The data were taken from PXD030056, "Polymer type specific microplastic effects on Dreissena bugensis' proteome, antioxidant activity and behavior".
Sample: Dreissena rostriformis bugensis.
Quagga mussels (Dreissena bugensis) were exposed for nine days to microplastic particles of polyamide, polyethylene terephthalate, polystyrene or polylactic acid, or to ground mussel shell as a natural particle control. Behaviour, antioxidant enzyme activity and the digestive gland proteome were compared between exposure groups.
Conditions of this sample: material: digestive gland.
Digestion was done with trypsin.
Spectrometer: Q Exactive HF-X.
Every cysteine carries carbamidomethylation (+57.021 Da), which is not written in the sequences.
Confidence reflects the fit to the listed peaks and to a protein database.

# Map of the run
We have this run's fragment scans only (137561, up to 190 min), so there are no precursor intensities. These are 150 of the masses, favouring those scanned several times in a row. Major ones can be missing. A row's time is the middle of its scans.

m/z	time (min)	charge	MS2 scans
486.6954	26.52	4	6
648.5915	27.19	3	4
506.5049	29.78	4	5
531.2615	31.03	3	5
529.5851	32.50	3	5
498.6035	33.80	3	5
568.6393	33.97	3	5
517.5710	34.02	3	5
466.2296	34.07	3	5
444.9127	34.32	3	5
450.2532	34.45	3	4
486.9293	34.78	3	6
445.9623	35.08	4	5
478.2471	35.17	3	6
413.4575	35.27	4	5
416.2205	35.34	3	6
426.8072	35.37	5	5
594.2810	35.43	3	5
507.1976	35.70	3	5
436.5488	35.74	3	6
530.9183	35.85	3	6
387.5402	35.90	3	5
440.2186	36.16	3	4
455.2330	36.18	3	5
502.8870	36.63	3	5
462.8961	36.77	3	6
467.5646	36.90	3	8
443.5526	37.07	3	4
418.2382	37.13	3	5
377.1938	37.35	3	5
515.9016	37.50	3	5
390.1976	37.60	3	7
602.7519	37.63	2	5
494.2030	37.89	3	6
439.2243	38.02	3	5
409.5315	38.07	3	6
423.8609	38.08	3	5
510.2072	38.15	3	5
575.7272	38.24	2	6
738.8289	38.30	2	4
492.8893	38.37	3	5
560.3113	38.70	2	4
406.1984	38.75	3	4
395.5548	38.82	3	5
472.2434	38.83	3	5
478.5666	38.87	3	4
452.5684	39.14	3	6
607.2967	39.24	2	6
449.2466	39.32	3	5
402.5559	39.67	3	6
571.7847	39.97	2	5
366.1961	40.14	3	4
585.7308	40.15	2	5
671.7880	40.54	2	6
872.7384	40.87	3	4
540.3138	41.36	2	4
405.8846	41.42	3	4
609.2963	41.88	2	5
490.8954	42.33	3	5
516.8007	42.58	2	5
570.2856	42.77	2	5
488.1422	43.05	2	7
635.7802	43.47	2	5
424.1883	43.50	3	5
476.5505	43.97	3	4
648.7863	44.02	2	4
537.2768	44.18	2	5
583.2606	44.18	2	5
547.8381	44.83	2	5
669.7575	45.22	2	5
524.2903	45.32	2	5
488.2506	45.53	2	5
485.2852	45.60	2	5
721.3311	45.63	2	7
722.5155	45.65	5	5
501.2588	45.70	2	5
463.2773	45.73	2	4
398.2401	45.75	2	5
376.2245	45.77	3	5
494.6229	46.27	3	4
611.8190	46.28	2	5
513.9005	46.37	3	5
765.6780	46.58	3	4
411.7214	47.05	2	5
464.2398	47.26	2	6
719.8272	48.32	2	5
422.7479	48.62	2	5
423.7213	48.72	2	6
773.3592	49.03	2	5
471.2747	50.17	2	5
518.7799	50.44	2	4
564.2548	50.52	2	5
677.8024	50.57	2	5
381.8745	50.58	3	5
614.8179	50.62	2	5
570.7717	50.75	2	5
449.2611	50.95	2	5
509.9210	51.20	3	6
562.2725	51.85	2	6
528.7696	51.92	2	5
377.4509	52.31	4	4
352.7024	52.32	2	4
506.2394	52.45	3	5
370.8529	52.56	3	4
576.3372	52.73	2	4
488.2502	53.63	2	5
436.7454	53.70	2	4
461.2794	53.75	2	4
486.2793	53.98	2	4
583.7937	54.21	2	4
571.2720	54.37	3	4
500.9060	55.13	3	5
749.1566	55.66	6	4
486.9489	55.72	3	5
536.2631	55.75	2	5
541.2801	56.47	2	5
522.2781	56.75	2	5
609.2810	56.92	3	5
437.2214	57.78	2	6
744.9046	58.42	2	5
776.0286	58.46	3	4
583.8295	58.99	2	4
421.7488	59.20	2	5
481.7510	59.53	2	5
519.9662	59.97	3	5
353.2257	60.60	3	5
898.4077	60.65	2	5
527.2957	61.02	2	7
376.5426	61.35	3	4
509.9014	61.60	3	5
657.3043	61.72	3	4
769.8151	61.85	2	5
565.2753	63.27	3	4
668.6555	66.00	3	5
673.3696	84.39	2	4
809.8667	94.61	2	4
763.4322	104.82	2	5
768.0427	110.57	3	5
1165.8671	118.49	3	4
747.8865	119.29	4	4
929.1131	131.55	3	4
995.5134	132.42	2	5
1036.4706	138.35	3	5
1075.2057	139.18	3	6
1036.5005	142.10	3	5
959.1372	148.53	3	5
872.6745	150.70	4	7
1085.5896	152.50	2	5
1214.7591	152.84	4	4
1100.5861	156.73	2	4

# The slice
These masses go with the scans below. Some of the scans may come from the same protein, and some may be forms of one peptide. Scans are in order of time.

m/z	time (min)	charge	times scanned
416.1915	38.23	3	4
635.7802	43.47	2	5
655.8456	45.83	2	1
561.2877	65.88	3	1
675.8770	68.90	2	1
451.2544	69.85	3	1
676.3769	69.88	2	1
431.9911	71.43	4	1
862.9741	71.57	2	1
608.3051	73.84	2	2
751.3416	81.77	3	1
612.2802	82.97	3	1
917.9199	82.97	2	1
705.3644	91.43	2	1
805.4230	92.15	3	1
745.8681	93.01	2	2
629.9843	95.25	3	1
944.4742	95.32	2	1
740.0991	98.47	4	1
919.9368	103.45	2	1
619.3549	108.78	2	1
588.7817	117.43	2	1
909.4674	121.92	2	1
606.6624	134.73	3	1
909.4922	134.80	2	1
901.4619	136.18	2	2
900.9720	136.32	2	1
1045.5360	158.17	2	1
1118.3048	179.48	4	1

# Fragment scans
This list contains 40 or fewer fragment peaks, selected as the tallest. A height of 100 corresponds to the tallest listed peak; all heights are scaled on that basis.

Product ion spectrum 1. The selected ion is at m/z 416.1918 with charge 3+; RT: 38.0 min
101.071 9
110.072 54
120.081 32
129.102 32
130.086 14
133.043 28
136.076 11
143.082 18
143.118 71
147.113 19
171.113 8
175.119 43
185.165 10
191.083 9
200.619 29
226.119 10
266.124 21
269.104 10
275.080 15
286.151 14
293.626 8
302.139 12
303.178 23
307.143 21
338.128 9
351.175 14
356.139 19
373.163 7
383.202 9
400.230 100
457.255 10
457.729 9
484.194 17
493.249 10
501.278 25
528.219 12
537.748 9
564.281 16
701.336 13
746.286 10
Suggested sequence: no reliable match

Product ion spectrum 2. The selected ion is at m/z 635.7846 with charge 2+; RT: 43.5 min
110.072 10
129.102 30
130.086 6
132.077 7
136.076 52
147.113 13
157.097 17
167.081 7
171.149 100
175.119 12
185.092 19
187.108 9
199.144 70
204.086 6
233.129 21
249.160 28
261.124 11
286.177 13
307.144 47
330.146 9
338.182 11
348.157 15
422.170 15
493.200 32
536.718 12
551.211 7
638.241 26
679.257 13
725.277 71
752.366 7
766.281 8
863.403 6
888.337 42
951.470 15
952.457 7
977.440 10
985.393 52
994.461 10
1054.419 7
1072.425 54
Suggested sequence: VVSPYSSEDCK - 99%
Protein: Pyruvate dehydrogenase E1 component subunit beta (DPMN_000470, A0A9D4MHE8, Dreissena polymorpha)
What each peak is:
y1-H2O 129.102
y1-NH3 130.086
immonium Y 136.076
y1 147.113
int(SP-CO) 157.097
int(SP-H2O) 167.081
a2 171.149
int(SP) 185.092
int(VS) 187.108
b2 199.144
int(PY-CO) 233.129
int(PY) 261.124
b3 286.177
y2 307.144
int(SPY-H2O) 330.146
int(SPY) 348.157
y3 422.170
y8++ 493.200
y9++ 536.718
y4 551.211
y5 638.241
int(PYSSED) 679.257
y6 725.277
y7 888.337
y8 985.393
y9-H2O 1054.419
y9 1072.425

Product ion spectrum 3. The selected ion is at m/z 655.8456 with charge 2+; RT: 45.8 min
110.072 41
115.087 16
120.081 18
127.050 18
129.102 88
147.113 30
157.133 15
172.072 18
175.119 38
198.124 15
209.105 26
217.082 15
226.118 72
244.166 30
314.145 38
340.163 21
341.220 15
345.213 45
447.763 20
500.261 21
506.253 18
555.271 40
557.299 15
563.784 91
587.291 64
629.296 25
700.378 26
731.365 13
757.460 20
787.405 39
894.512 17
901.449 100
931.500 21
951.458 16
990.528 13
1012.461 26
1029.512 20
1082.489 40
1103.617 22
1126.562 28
Suggested sequence: IAPQNSLSGGNPR - 99%
Protein: NOT2/NOT3/NOT5 C-terminal domain-containing protein (DPMN_180986, A0A9D4I4W2, Dreissena polymorpha)
What each peak is:
a2 157.133
int(GN) 172.072
y1 175.119
int(PQ-CO) 198.124
int(PQ) 226.118
int(PQN) 340.163
y5 500.261
y10-H2O++ 506.253
y11-NH3++ 555.271
y11++ 563.784
y6 587.291
y7 700.378
y8 787.405
y9 901.449
y10 1029.512
y11 1126.562

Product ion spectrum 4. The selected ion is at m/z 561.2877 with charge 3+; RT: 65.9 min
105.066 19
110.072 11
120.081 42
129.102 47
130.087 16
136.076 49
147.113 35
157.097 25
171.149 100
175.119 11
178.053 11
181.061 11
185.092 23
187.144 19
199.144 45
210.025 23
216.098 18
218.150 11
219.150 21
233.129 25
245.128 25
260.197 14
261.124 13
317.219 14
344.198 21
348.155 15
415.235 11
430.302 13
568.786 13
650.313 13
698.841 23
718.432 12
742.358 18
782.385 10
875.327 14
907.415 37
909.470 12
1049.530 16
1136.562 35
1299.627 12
Relative to scan 2, this peptide measures about 411.29 Da heavier. Recurring here: scan 2's b2 and y1. Shifted by that mass, divided by the ion's charge: that scan's y2 to 718.432 (y6 here), y5 to 1049.530 (y9 here), y6 to 1136.562 (y10 here), y7 to 1299.627 (y11 here), y8++ to 698.841 (y12++ here).
Suggested sequence: VVSPYSSEDCKGLLK - 99%
Protein: Pyruvate dehydrogenase E1 component subunit beta (DPMN_000470, A0A9D4MHE8, Dreissena polymorpha)
What each peak is:
y1-H2O 129.102
y1-NH3 130.087
immonium Y 136.076
y1 147.113
int(SP-CO) 157.097
a2 171.149
int(SP) 185.092
y3++ 187.144
b2 199.144
int(PY-CO) 233.129
y2 260.197
int(PY) 261.124
int(SPY) 348.155
y4 430.302
y10++ 568.786
y11++ 650.313
y12++ 698.841
y6 718.432
y13++ 742.358
y9 1049.530
y10 1136.562
y11 1299.627

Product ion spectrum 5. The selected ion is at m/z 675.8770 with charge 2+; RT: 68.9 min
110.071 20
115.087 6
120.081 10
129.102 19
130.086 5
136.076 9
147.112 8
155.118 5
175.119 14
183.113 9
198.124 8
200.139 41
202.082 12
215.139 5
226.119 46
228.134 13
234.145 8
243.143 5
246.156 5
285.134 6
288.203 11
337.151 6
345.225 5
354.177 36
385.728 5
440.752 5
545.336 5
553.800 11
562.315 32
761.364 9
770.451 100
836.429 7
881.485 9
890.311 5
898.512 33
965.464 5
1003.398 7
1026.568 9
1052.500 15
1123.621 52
Suggested sequence: NLPQQPQSLVAR - 99%
Protein: Transmembrane protein 143 (DPMN_176530, A0A9D4E8J1, Dreissena polymorpha)
What each peak is:
y1 175.119
int(PQ-CO) 198.124
a2 200.139
int(PQ) 226.119
b2 228.134
y2 246.156
y3 345.225
int(PQQ) 354.177
y7++ 385.728
y8-H2O++ 440.752
y5 545.336
y10-NH3++ 553.800
y10++ 562.315
y7 770.451
y8-NH3 881.485
y8 898.512
y9 1026.568
y10 1123.621

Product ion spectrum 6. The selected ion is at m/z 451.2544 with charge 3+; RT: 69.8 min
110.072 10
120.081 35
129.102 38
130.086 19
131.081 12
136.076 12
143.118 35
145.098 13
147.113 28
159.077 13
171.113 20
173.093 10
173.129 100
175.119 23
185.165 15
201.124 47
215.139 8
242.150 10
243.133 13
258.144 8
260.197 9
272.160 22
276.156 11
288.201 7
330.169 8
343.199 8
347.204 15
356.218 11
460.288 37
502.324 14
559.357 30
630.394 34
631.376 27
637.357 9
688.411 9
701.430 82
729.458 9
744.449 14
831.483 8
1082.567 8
Suggested sequence: VAVDTTKYDVLK - 90%
Protein: Transmembrane protein 143 (DPMN_176530, A0A9D4E8J1, Dreissena polymorpha)
What each peak is:
y1-H2O 129.102
y1-NH3 130.086
immonium Y 136.076
a2 143.118
y1 147.113
b2 171.113
y2 260.197
y5 637.357
y9 1082.567

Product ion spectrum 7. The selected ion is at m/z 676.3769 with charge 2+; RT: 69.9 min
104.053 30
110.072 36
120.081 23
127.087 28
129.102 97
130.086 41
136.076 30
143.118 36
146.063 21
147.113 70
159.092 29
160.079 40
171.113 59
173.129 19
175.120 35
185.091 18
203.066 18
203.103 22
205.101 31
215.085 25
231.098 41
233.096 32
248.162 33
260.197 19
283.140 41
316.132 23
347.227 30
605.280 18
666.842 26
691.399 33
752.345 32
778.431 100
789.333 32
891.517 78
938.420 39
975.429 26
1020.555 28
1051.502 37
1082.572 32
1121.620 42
Same neutral mass as scan 6, in a different charge state and at about the same time. Recurring here: that scan's b2, y1, y2 and y9.
Suggested sequence: VAVDTTKYDVLK - 90%
Protein: Transmembrane protein 143 (DPMN_176530, A0A9D4E8J1, Dreissena polymorpha)
What each peak is:
y1-H2O 129.102
y1-NH3 130.086
immonium Y 136.076
a2 143.118
y1 147.113
b2 171.113
y2 260.197
y9 1082.572

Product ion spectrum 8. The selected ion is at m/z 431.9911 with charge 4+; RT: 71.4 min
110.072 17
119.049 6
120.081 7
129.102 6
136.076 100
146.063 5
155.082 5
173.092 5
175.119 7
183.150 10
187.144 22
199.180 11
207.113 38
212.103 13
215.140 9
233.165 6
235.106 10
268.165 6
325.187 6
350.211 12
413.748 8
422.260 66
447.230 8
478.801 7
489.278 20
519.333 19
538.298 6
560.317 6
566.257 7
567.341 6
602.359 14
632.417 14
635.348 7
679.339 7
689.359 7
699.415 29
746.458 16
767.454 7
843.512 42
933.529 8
Suggested sequence: LLEDHALPHPINVTR - 90%
Protein: Pyruvate dehydrogenase E1 component subunit beta (DPMN_000470, A0A9D4MHE8, Dreissena polymorpha)
What each peak is:
immonium H 110.072
y1 175.119
a2 199.180
int(PIN) 325.187
y6++ 350.211
y4 489.278
y5 602.359
b6 679.339
y6 699.415
y8 933.529

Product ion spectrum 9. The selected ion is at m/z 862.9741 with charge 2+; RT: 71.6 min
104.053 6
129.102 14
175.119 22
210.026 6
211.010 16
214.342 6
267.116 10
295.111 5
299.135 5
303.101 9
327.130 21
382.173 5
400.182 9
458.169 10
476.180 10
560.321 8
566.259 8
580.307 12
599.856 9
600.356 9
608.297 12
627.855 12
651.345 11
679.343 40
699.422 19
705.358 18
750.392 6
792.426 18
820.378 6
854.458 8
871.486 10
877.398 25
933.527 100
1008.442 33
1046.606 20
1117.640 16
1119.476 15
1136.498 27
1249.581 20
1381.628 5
Same neutral mass as scan 8, in a different charge state and at about the same time. The peaks in common include scan 8's b6, y1, y6 and y8.
Suggested sequence: LLEDHALPHPINVTR - 90%
Protein: Pyruvate dehydrogenase E1 component subunit beta (DPMN_000470, A0A9D4MHE8, Dreissena polymorpha)
What each peak is:
y1 175.119
a5 580.307
b5 608.297
y11++ 627.855
a6 651.345
b6 679.343
y6 699.422
b7 792.426
parent-NH3++ 854.458
y8 933.527
y9 1046.606
y10 1117.640

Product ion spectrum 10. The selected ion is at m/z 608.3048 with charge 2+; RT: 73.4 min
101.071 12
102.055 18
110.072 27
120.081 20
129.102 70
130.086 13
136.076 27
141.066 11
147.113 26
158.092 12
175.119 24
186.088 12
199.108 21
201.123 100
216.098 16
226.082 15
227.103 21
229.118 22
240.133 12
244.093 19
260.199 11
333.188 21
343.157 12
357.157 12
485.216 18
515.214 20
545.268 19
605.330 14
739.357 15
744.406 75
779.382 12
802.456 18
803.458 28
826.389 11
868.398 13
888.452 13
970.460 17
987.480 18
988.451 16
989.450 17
Suggested sequence: DINEPCVQLK - 99%
Protein: COMM domain-containing protein (DPMN_001312, A0A9D4MHI7, Dreissena polymorpha)
What each peak is:
immonium Q 101.071
immonium E 102.055
y1-H2O 129.102
y1-NH3 130.086
y1 147.113
a2 201.123
b2 229.118
y2 260.199
b3 343.157
int(PCV) 357.157
int(PCVQ) 485.216
y6 744.406
y8-NH3 970.460
y8 987.480

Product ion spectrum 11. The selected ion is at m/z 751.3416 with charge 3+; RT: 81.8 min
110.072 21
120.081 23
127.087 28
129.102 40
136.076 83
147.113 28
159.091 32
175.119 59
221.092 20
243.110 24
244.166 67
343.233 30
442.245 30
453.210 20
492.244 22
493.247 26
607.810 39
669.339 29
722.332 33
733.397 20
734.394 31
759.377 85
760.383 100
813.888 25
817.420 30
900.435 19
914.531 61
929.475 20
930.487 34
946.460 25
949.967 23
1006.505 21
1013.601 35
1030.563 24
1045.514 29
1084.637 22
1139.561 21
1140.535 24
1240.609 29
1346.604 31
Suggested sequence: YGECVQVFEGHESDINNVR - 90%
Protein: Guanine nucleotide-binding protein subunit beta-5 (DPMN_110978, A0A9D4QNJ0, Dreissena polymorpha)
What each peak is:
immonium H 110.072
immonium F 120.081
immonium Y 136.076
y1 175.119
b2 221.092
y7 817.420
y8 946.460
y10 1140.535

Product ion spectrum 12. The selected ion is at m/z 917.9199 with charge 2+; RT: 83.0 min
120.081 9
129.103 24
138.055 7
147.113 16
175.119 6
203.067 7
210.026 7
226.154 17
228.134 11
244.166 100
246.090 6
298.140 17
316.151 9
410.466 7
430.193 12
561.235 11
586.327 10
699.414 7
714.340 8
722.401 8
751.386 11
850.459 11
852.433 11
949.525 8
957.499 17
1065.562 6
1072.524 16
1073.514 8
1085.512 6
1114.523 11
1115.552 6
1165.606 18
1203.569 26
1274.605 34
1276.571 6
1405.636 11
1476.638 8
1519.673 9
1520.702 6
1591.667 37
Suggested sequence: DSLNMAMDEEIARDPK - 99%
Protein: Pyruvate dehydrogenase E1 component subunit beta (DPMN_000470, A0A9D4MHE8, Dreissena polymorpha)
What each peak is:
y1-H2O 129.103
y1 147.113
b2 203.067
y2-H2O 226.154
int(LN) 228.134
y2 244.166
int(NM) 246.090
b3-H2O 298.140
b3 316.151
b4 430.193
b5 561.235
y5 586.327
y6 699.414
y8 957.499
y9 1072.524
y10 1203.569
y11 1274.605
y12 1405.636
b13 1476.638
y13 1519.673
b14 1591.667

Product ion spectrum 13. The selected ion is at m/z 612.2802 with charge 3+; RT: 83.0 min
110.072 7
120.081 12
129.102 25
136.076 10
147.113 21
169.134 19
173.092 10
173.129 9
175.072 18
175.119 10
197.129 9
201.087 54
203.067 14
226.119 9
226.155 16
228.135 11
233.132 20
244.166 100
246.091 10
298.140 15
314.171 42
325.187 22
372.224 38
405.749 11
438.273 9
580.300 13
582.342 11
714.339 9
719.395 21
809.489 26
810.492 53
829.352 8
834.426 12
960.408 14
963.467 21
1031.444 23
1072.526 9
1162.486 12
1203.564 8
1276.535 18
The same neutral mass as scan 12, in a different charge state and at about the same time. The peaks in common include scan 12's b2, y1, y2, y9 and y10.
Suggested sequence: DSLNMAMDEEIARDPK - 90%
Protein: Pyruvate dehydrogenase E1 component subunit beta (DPMN_000470, A0A9D4MHE8, Dreissena polymorpha)
What each peak is:
y1-H2O 129.102
y1 147.113
a2 175.072
b2 203.067
y2-H2O 226.155
y2 244.166
b3-H2O 298.140
int(EIA) 314.171
y9 1072.526
y10 1203.564
Likely co-fragmented peptide: M[Oxidation]IEDHFLFR (2+, m/z 612.30): y1 175.119, y4 582.342, y5 719.395, y6 834.426, y7 963.467

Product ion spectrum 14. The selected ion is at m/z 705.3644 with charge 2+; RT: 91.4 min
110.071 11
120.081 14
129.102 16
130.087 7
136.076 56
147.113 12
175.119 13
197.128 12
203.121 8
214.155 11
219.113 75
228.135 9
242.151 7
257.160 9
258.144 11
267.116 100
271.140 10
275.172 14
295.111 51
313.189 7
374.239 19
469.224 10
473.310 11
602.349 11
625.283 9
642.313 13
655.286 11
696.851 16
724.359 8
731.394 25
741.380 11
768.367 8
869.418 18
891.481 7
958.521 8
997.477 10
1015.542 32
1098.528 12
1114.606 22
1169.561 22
Suggested sequence: unassigned
Part of the spectrum fits: QLATQTLADMYR (2+, m/z 705.86): y1 175.119, b2 242.151, b3 313.189, y3 469.224, y5 655.286, y6 768.367, y7 869.418, y8 997.477, y9 1098.528, y10 1169.561

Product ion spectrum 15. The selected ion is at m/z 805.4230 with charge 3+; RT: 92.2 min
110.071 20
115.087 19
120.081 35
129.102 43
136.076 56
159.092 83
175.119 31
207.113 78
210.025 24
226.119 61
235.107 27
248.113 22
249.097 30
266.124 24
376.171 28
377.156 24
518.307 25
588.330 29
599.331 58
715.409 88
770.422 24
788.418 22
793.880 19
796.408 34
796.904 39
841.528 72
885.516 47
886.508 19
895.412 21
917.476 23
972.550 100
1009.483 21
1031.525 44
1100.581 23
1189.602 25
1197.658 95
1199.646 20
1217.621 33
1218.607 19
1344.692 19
Suggested sequence: THHLVTVEGGWPQSGIGAEIVAR - 90%
Protein: Pyruvate dehydrogenase E1 component subunit beta (DPMN_000470, A0A9D4MHE8, Dreissena polymorpha)
What each peak is:
immonium H 110.071
immonium W 159.092
y1 175.119
int(PQ) 226.119
b3 376.171
b5 588.330
y12++ 599.331
y7 715.409
b7-H2O 770.422
b15++ 793.880
y9 885.516
b8 917.476
y10 972.550
b10 1031.525
y12 1197.658
b11 1217.621

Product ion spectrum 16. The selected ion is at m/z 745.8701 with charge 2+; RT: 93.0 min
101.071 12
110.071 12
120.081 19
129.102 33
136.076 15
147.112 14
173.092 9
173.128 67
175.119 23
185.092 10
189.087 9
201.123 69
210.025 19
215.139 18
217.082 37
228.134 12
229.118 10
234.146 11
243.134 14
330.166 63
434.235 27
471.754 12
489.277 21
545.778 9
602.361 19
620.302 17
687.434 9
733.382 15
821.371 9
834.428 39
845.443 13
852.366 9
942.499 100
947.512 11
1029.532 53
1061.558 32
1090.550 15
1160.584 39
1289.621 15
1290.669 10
Suggested sequence: SLEMSPNELGGLSR with an M+1 precursor - 99%
Protein: Transmembrane protein 143 (DPMN_176530, A0A9D4E8J1, Dreissena polymorpha)
What each peak is:
a2 173.128
y1 175.119
int(SP) 185.092
b2 201.123
int(LE-CO) 215.139
int(LGG) 228.134
int(LE) 243.134
b3 330.166
y9++ 471.754
y5 489.277
y6 602.361
y8 845.443
y9 942.499
y10 1029.532
y12 1289.621

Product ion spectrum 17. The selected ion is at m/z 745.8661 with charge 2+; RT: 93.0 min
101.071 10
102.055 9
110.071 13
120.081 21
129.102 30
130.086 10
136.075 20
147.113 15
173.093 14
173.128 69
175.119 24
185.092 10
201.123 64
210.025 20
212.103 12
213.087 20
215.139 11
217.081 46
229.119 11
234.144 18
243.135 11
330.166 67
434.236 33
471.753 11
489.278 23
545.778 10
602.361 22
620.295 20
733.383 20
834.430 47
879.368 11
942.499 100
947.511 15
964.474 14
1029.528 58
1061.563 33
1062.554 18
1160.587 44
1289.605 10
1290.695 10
Suggested sequence: SLEMSPNELGGLSR with an M+1 precursor - 99%
Protein: Transmembrane protein 143 (DPMN_176530, A0A9D4E8J1, Dreissena polymorpha)
What each peak is:
immonium E 102.055
a2 173.128
y1 175.119
int(SP) 185.092
b2 201.123
int(PN) 212.103
int(LE-CO) 215.139
int(LE) 243.135
b3 330.166
y9++ 471.753
y5 489.278
y6 602.361
y9 942.499
y10 1029.528
y12 1289.605

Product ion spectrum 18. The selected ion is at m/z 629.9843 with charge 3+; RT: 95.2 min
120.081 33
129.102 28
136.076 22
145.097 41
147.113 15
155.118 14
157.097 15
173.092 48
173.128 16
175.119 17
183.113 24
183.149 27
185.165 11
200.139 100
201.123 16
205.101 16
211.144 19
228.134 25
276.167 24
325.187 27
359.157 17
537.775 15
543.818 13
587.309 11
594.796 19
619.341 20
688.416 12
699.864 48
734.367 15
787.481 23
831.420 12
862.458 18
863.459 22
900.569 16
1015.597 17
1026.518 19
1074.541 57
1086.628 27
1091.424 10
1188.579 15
Suggested sequence: NLFDPINPDKDTIETR - 99%
Protein: Transmembrane protein 143 (DPMN_176530, A0A9D4E8J1, Dreissena polymorpha)
What each peak is:
immonium F 120.081
y1 175.119
int(PI-CO) 183.149
a2 200.139
int(PI) 211.144
b2 228.134
y2 276.167
int(PIN) 325.187
int(DKD) 359.157
y9++ 537.775
y10++ 594.796
y5 619.341
y12++ 699.864
y6 734.367
y7 862.458
y9 1074.541
y10 1188.579

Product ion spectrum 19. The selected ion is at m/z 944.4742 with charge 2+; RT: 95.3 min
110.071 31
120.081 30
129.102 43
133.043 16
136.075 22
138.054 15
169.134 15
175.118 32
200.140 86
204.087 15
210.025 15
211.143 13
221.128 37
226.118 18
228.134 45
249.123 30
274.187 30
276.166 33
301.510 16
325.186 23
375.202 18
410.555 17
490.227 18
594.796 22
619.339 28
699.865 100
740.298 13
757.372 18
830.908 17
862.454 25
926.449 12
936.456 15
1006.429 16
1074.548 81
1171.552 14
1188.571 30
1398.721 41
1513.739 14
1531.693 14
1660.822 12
Same neutral mass as scan 18, in a different charge state and at about the same time. Recurring here: that scan's y1, y2, y5, y7, y9, y10, y10++ and y12++.
Suggested sequence: NLFDPINPDKDTIETR - 99%
Protein: Transmembrane protein 143 (DPMN_176530, A0A9D4E8J1, Dreissena polymorpha)
What each peak is:
immonium F 120.081
y1 175.118
a2 200.140
int(PI) 211.143
b2 228.134
y2 276.166
int(PIN) 325.186
b3 375.202
b4 490.227
y10++ 594.796
y5 619.339
y12++ 699.865
y13++ 757.372
y14++ 830.908
y7 862.454
y9 1074.548
y10-NH3 1171.552
y10 1188.571
y12 1398.721
y13 1513.739
y14 1660.822

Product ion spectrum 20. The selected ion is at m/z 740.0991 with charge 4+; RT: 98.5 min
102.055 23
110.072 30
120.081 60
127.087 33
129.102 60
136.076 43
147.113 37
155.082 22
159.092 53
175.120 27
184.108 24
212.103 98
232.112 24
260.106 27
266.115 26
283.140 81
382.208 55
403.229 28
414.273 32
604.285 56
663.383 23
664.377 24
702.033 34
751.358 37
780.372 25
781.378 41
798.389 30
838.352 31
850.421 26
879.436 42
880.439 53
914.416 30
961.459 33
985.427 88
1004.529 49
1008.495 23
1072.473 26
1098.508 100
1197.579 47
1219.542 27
Suggested sequence: GPN[Deamidated]GAALGVAAQHSQCFAAWYSHCPGLK with an M+1 precursor - 50%; else GPNGAALGVAAQHSQCFAAWYSHCPGLK with an M+2 precursor - 35%
The 1 Da shift has two readings: isotope or deamidation.
Protein: Pyruvate dehydrogenase E1 component subunit beta (DPMN_000470, A0A9D4MHE8, Dreissena polymorpha)
What each peak is (first sequence):
immonium H 110.072
immonium F 120.081
a2 127.087
y1-H2O 129.102
immonium Y 136.076
y1 147.113
b2 155.082
immonium W 159.092
y4 414.273
y7-H2O 780.372
y7-NH3 781.378
y7 798.389
b11 880.439
y8 961.459
b12 1008.495

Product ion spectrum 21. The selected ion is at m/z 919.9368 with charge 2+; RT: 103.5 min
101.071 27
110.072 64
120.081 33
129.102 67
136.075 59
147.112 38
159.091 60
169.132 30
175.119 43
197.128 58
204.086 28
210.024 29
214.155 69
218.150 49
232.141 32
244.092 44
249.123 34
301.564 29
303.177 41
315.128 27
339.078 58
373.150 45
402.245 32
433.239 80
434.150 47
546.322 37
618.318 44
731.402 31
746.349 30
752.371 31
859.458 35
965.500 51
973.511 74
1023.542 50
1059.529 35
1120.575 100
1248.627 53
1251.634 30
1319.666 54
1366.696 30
Suggested sequence: EFNEAQFNQLSEVAGR - 99%
Protein: Dynein heavy chain (DPMN_023047, A0A9D4LNW8, Dreissena polymorpha)
What each peak is:
immonium Q 101.071
immonium F 120.081
y1 175.119
y2 232.141
a2 249.123
y3 303.177
int(NEA) 315.128
b3-H2O 373.150
y4 402.245
y6 618.318
y7 731.402
y8 859.458
y9 973.511
y10 1120.575
y11 1248.627
y12 1319.666

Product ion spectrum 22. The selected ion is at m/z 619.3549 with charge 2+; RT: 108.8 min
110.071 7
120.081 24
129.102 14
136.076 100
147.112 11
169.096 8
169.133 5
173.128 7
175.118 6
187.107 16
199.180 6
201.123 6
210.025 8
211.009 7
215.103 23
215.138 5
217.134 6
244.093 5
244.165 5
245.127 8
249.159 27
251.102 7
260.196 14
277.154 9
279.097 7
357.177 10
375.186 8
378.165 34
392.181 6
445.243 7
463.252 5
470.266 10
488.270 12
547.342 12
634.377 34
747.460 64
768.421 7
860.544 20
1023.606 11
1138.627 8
Suggested sequence: VDYIISSSLLK - 99%
Protein: COMM domain-containing protein (DPMN_001312, A0A9D4MHI7, Dreissena polymorpha)
What each peak is:
y1-H2O 129.102
immonium Y 136.076
y1 147.112
int(IS-CO) 173.128
a2 187.107
int(IS) 201.123
b2 215.103
int(YI-CO) 249.159
int(DY-CO) 251.102
y2 260.196
int(YI) 277.154
int(DY) 279.097
int(ISSS) 375.186
b3 378.165
int(DYI) 392.181
y5 547.342
y6 634.377
y7 747.460
y8 860.544
y9 1023.606
y10 1138.627

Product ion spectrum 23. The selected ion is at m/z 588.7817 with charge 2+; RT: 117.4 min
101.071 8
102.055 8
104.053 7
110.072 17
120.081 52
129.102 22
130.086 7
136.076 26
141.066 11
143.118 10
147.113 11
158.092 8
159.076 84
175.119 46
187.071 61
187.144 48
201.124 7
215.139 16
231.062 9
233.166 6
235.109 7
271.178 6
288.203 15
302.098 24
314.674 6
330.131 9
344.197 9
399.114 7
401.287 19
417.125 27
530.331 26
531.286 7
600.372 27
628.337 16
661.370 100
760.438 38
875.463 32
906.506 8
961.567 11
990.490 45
Suggested sequence: DADDVMELIR - 99%
Protein: AB hydrolase-1 domain-containing protein (DPMN_170270, A0A9D4IEF1, Dreissena polymorpha)
What each peak is:
immonium E 102.055
immonium M 104.053
y1-NH3 158.092
a2 159.076
y1 175.119
b2 187.071
int(DD) 231.062
y2-NH3 271.178
y2 288.203
b3 302.098
int(DDV) 330.131
b4-H2O 399.114
y3 401.287
b4 417.125
y4 530.331
y5 661.370
y6 760.438
y7 875.463
y8 990.490

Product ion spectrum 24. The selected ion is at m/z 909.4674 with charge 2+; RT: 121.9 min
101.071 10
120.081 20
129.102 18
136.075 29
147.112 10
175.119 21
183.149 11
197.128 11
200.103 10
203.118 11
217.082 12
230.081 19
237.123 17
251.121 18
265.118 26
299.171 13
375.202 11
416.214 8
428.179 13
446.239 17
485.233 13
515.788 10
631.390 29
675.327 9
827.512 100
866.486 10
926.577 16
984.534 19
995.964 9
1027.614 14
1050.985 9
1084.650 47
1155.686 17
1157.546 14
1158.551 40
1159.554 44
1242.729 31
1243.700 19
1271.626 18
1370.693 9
Suggested sequence: TYYM[Oxidation]SAGTVPVPIVFR with an M+1 precursor - 99%
Protein: Pyruvate dehydrogenase E1 component subunit beta (DPMN_000470, A0A9D4MHE8, Dreissena polymorpha)
What each peak is:
immonium F 120.081
immonium Y 136.075
y1 175.119
int(VP) 197.128
a2 237.123
b2 265.118
b3 428.179
y5 631.390
y7 827.512
y8 926.577
y9 1027.614
y10 1084.650
y11 1155.686
y12 1242.729

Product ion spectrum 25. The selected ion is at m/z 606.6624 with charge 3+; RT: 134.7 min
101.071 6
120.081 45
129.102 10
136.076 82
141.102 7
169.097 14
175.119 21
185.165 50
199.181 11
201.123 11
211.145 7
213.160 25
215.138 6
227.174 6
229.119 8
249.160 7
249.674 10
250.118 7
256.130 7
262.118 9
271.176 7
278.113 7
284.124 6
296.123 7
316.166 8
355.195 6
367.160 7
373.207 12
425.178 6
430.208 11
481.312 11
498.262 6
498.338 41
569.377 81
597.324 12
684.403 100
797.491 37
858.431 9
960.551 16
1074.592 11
Suggested sequence: VIESPAFNYLDAPIIR - 99%
Protein: Pyruvate dehydrogenase E1 component subunit beta (DPMN_000470, A0A9D4MHE8, Dreissena polymorpha)
What each peak is:
immonium F 120.081
immonium Y 136.076
int(PA-CO) 141.102
int(PA) 169.097
y1 175.119
a2 185.165
int(II-CO) 199.181
int(LD-CO) 201.123
int(PI) 211.145
b2 213.160
int(II) 227.174
int(LD) 229.119
y4++ 249.674
int(NY-CO) 250.118
int(SPA) 256.130
int(FN) 262.118
y2-NH3 271.176
int(NY) 278.113
int(DAP) 284.124
int(PAF) 316.166
int(PAFN) 430.208
y4-NH3 481.312
y4 498.338
y5 569.377
b6 597.324
y6 684.403
y7 797.491
b8 858.431
y8 960.551
y9 1074.592

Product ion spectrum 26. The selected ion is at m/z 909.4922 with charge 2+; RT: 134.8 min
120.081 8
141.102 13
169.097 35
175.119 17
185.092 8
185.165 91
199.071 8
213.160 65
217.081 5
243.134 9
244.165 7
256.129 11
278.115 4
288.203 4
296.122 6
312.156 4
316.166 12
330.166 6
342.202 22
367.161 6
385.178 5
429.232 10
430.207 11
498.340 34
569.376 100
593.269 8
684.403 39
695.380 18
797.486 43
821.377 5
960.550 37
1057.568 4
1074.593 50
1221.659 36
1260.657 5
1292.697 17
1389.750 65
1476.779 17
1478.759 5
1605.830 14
Same neutral mass as scan 25, at another charge and at about the same time. The peaks in common include scan 25's b2, y1, y4, y5, y6, y7, y8 and y9.
Suggested sequence: VIESPAFNYLDAPIIR - 99%
Protein: Pyruvate dehydrogenase E1 component subunit beta (DPMN_000470, A0A9D4MHE8, Dreissena polymorpha)
What each peak is:
immonium F 120.081
int(PA-CO) 141.102
int(PA) 169.097
y1 175.119
int(SP) 185.092
a2 185.165
int(ES-H2O) 199.071
b2 213.160
int(ES) 217.081
int(IE) 243.134
int(SPA) 256.129
int(NY) 278.115
y2 288.203
int(IES-H2O) 312.156
int(PAF) 316.166
int(IES) 330.166
b3 342.202
b4 429.232
int(PAFN) 430.207
y4 498.340
y5 569.376
int(PAFNY) 593.269
y6 684.403
y12++ 695.380
y7 797.486
y8 960.550
y9-NH3 1057.568
y9 1074.593
y10 1221.659
y11 1292.697
y12 1389.750
y13 1476.779
y14 1605.830

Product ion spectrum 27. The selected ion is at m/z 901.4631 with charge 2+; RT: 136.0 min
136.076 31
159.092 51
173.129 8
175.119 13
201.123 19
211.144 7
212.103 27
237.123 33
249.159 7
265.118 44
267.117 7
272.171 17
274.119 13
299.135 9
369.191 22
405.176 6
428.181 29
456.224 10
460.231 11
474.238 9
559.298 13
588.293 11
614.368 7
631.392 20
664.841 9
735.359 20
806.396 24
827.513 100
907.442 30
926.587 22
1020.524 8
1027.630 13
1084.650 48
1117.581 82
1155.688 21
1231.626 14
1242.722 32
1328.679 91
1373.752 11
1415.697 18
Suggested sequence: TYYMSAGTVPVPIVFR with an M+1 precursor - 90%
Protein: Pyruvate dehydrogenase E1 component subunit beta (DPMN_000470, A0A9D4MHE8, Dreissena polymorpha)
What each peak is:
immonium Y 136.076
int(TV-CO) 173.129
y1 175.119
int(TV) 201.123
int(PI) 211.144
a2 237.123
b2 265.118
b3 428.181
y5-NH3 614.368
y5 631.392
y7 827.513
y8 926.587
y9 1027.630
y10 1084.650
y11 1155.688
y12 1242.722
y13 1373.752

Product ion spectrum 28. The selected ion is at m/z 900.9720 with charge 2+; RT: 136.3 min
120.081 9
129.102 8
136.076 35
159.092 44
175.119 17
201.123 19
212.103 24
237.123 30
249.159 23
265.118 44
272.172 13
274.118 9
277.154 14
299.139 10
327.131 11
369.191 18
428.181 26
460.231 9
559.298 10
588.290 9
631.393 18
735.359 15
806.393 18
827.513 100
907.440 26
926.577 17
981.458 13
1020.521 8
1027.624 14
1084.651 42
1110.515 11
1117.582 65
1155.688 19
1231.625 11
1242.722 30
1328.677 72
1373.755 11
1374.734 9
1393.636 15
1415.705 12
Suggested sequence: TYYMSAGTVPVPIVFR - 99%
Protein: Pyruvate dehydrogenase E1 component subunit beta (DPMN_000470, A0A9D4MHE8, Dreissena polymorpha)
What each peak is:
immonium F 120.081
immonium Y 136.076
y1 175.119
int(TV) 201.123
a2 237.123
b2 265.118
int(YY-CO) 299.139
int(YY) 327.131
b3 428.181
y5 631.393
y7 827.513
y8 926.577
y9 1027.624
y10 1084.651
y11 1155.688
y12 1242.722
y13 1373.755

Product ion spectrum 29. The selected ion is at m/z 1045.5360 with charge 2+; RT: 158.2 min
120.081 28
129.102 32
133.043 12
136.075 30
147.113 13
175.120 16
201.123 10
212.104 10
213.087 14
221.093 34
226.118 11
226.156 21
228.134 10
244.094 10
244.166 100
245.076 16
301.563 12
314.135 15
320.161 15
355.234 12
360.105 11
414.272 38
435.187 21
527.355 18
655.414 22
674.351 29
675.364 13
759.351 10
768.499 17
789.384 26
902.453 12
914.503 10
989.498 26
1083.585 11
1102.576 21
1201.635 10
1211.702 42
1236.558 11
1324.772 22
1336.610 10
Suggested sequence: YGVDEDSLSNELLQLGLPK - 99%
Protein: COMM domain-containing protein (DPMN_001312, A0A9D4MHI7, Dreissena polymorpha)
What each peak is:
y1-H2O 129.102
immonium Y 136.075
y1 147.113
int(SL) 201.123
b2 221.093
y2-H2O 226.156
int(NE) 244.094
y2 244.166
int(DE) 245.076
b3 320.161
int(LLQ) 355.234
int(DED) 360.105
y4 414.272
b4 435.187
y5 527.355
y6 655.414
y7 768.499
y11 1211.702
y12 1324.772

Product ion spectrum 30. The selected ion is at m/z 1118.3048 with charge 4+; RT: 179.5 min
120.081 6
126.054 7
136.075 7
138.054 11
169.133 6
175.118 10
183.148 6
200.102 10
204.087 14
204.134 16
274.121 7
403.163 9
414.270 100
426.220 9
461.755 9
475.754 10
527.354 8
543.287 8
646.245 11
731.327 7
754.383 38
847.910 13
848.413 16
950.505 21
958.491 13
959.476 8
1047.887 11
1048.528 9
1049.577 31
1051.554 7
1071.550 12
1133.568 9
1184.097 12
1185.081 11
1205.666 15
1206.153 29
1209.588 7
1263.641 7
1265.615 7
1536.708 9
Suggested sequence: SAIRDPNPVVCLENEIMYGVQFEM[Oxidation]SDQALDKDFLIPIGK with an M+2 precursor - 85%
Protein: Pyruvate dehydrogenase E1 component subunit beta (DPMN_000470, A0A9D4MHE8, Dreissena polymorpha)
What each peak is:
immonium F 120.081
immonium Y 136.075
int(QA) 200.102
y2 204.134
int(CL) 274.121
int(CLE) 403.163
y4 414.270
b8++ 426.220
b9++ 475.754
y5 527.354
b5 543.287
b7 754.383
b15++ 847.910
b15++ 13C 848.413
b9 950.505
y17-H2O++ 959.476
b10 1049.577
y21++ 1184.097
b11 1209.588
y22++ 1265.615

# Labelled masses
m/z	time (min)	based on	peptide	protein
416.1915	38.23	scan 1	unlabelled	-
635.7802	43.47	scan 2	VVSPYSSEDCK	Pyruvate dehydrogenase E1 component subunit beta (A0A9D4MHE8)
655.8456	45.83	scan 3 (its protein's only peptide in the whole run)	IAPQNSLSGGNPR	NOT2/NOT3/NOT5 C-terminal domain-containing protein (A0A9D4I4W2) (rests on one peptide)
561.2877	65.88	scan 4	VVSPYSSEDCKGLLK	Pyruvate dehydrogenase E1 component subunit beta (A0A9D4MHE8)
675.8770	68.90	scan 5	NLPQQPQSLVAR	Transmembrane protein 143 (A0A9D4E8J1)
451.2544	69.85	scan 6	VAVDTTKYDVLK	Transmembrane protein 143 (A0A9D4E8J1)
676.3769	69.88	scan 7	VAVDTTKYDVLK	Transmembrane protein 143 (A0A9D4E8J1)
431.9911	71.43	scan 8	LLEDHALPHPINVTR	Pyruvate dehydrogenase E1 component subunit beta (A0A9D4MHE8)
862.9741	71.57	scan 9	LLEDHALPHPINVTR	Pyruvate dehydrogenase E1 component subunit beta (A0A9D4MHE8)
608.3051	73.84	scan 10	DINEPCVQLK	COMM domain-containing protein (A0A9D4MHI7)
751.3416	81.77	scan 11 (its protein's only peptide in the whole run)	YGECVQVFEGHESDINNVR	Guanine nucleotide-binding protein subunit beta-5 (A0A9D4QNJ0) (rests on one peptide)
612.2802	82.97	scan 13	DSLNMAMDEEIARDPK	Pyruvate dehydrogenase E1 component subunit beta (A0A9D4MHE8)
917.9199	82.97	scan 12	DSLNMAMDEEIARDPK	Pyruvate dehydrogenase E1 component subunit beta (A0A9D4MHE8)
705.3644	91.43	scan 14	unlabelled	-
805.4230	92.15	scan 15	THHLVTVEGGWPQSGIGAEIVAR	Pyruvate dehydrogenase E1 component subunit beta (A0A9D4MHE8)
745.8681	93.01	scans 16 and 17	SLEMSPNELGGLSR with an M+1 precursor	Transmembrane protein 143 (A0A9D4E8J1)
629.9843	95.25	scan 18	NLFDPINPDKDTIETR	Transmembrane protein 143 (A0A9D4E8J1)
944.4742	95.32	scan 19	NLFDPINPDKDTIETR	Transmembrane protein 143 (A0A9D4E8J1)
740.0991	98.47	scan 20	GPN[Deamidated]GAALGVAAQHSQCFAAWYSHCPGLK with an M+1 precursor (uncertain)	Pyruvate dehydrogenase E1 component subunit beta (A0A9D4MHE8)
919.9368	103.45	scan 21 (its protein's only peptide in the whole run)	EFNEAQFNQLSEVAGR	Dynein heavy chain (A0A9D4LNW8) (rests on one peptide)
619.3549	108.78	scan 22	VDYIISSSLLK	COMM domain-containing protein (A0A9D4MHI7)
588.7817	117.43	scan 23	DADDVMELIR	AB hydrolase-1 domain-containing protein (A0A9D4IEF1)
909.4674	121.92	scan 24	TYYM[Oxidation]SAGTVPVPIVFR with an M+1 precursor	Pyruvate dehydrogenase E1 component subunit beta (A0A9D4MHE8)
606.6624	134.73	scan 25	VIESPAFNYLDAPIIR	Pyruvate dehydrogenase E1 component subunit beta (A0A9D4MHE8)
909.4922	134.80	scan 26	VIESPAFNYLDAPIIR	Pyruvate dehydrogenase E1 component subunit beta (A0A9D4MHE8)
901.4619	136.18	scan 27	TYYMSAGTVPVPIVFR with an M+1 precursor	Pyruvate dehydrogenase E1 component subunit beta (A0A9D4MHE8)
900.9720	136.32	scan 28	TYYMSAGTVPVPIVFR	Pyruvate dehydrogenase E1 component subunit beta (A0A9D4MHE8)
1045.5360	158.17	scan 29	YGVDEDSLSNELLQLGLPK	COMM domain-containing protein (A0A9D4MHI7)
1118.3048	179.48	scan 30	SAIRDPNPVVCLENEIMYGVQFEM[Oxidation]SDQALDKDFLIPIGK with an M+2 precursor	Pyruvate dehydrogenase E1 component subunit beta (A0A9D4MHE8)

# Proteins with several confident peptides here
- Scans 2, 4, 8, 9, 12, 13, 15, 20, 24, 25, 26, 27, 28 and 30: 9 peptides of Pyruvate dehydrogenase E1 component subunit beta (DPMN_000470, A0A9D4MHE8, Dreissena polymorpha). These scans cover residues 37-52, 130-227, 286-324 and 337-351 of its 360 residues.
- Scans 5, 6, 7, 16, 17, 18 and 19: 4 peptides of Transmembrane protein 143 (DPMN_176530, A0A9D4E8J1, Dreissena polymorpha). These scans cover residues 173-188, 238-249, 435-448 and 502-513 of its 548 residues.
- Scans 10, 22 and 29: 3 peptides of COMM domain-containing protein (DPMN_001312, A0A9D4MHI7, Dreissena polymorpha). These scans cover residues 81-99 and 137-157 of its 200 residues.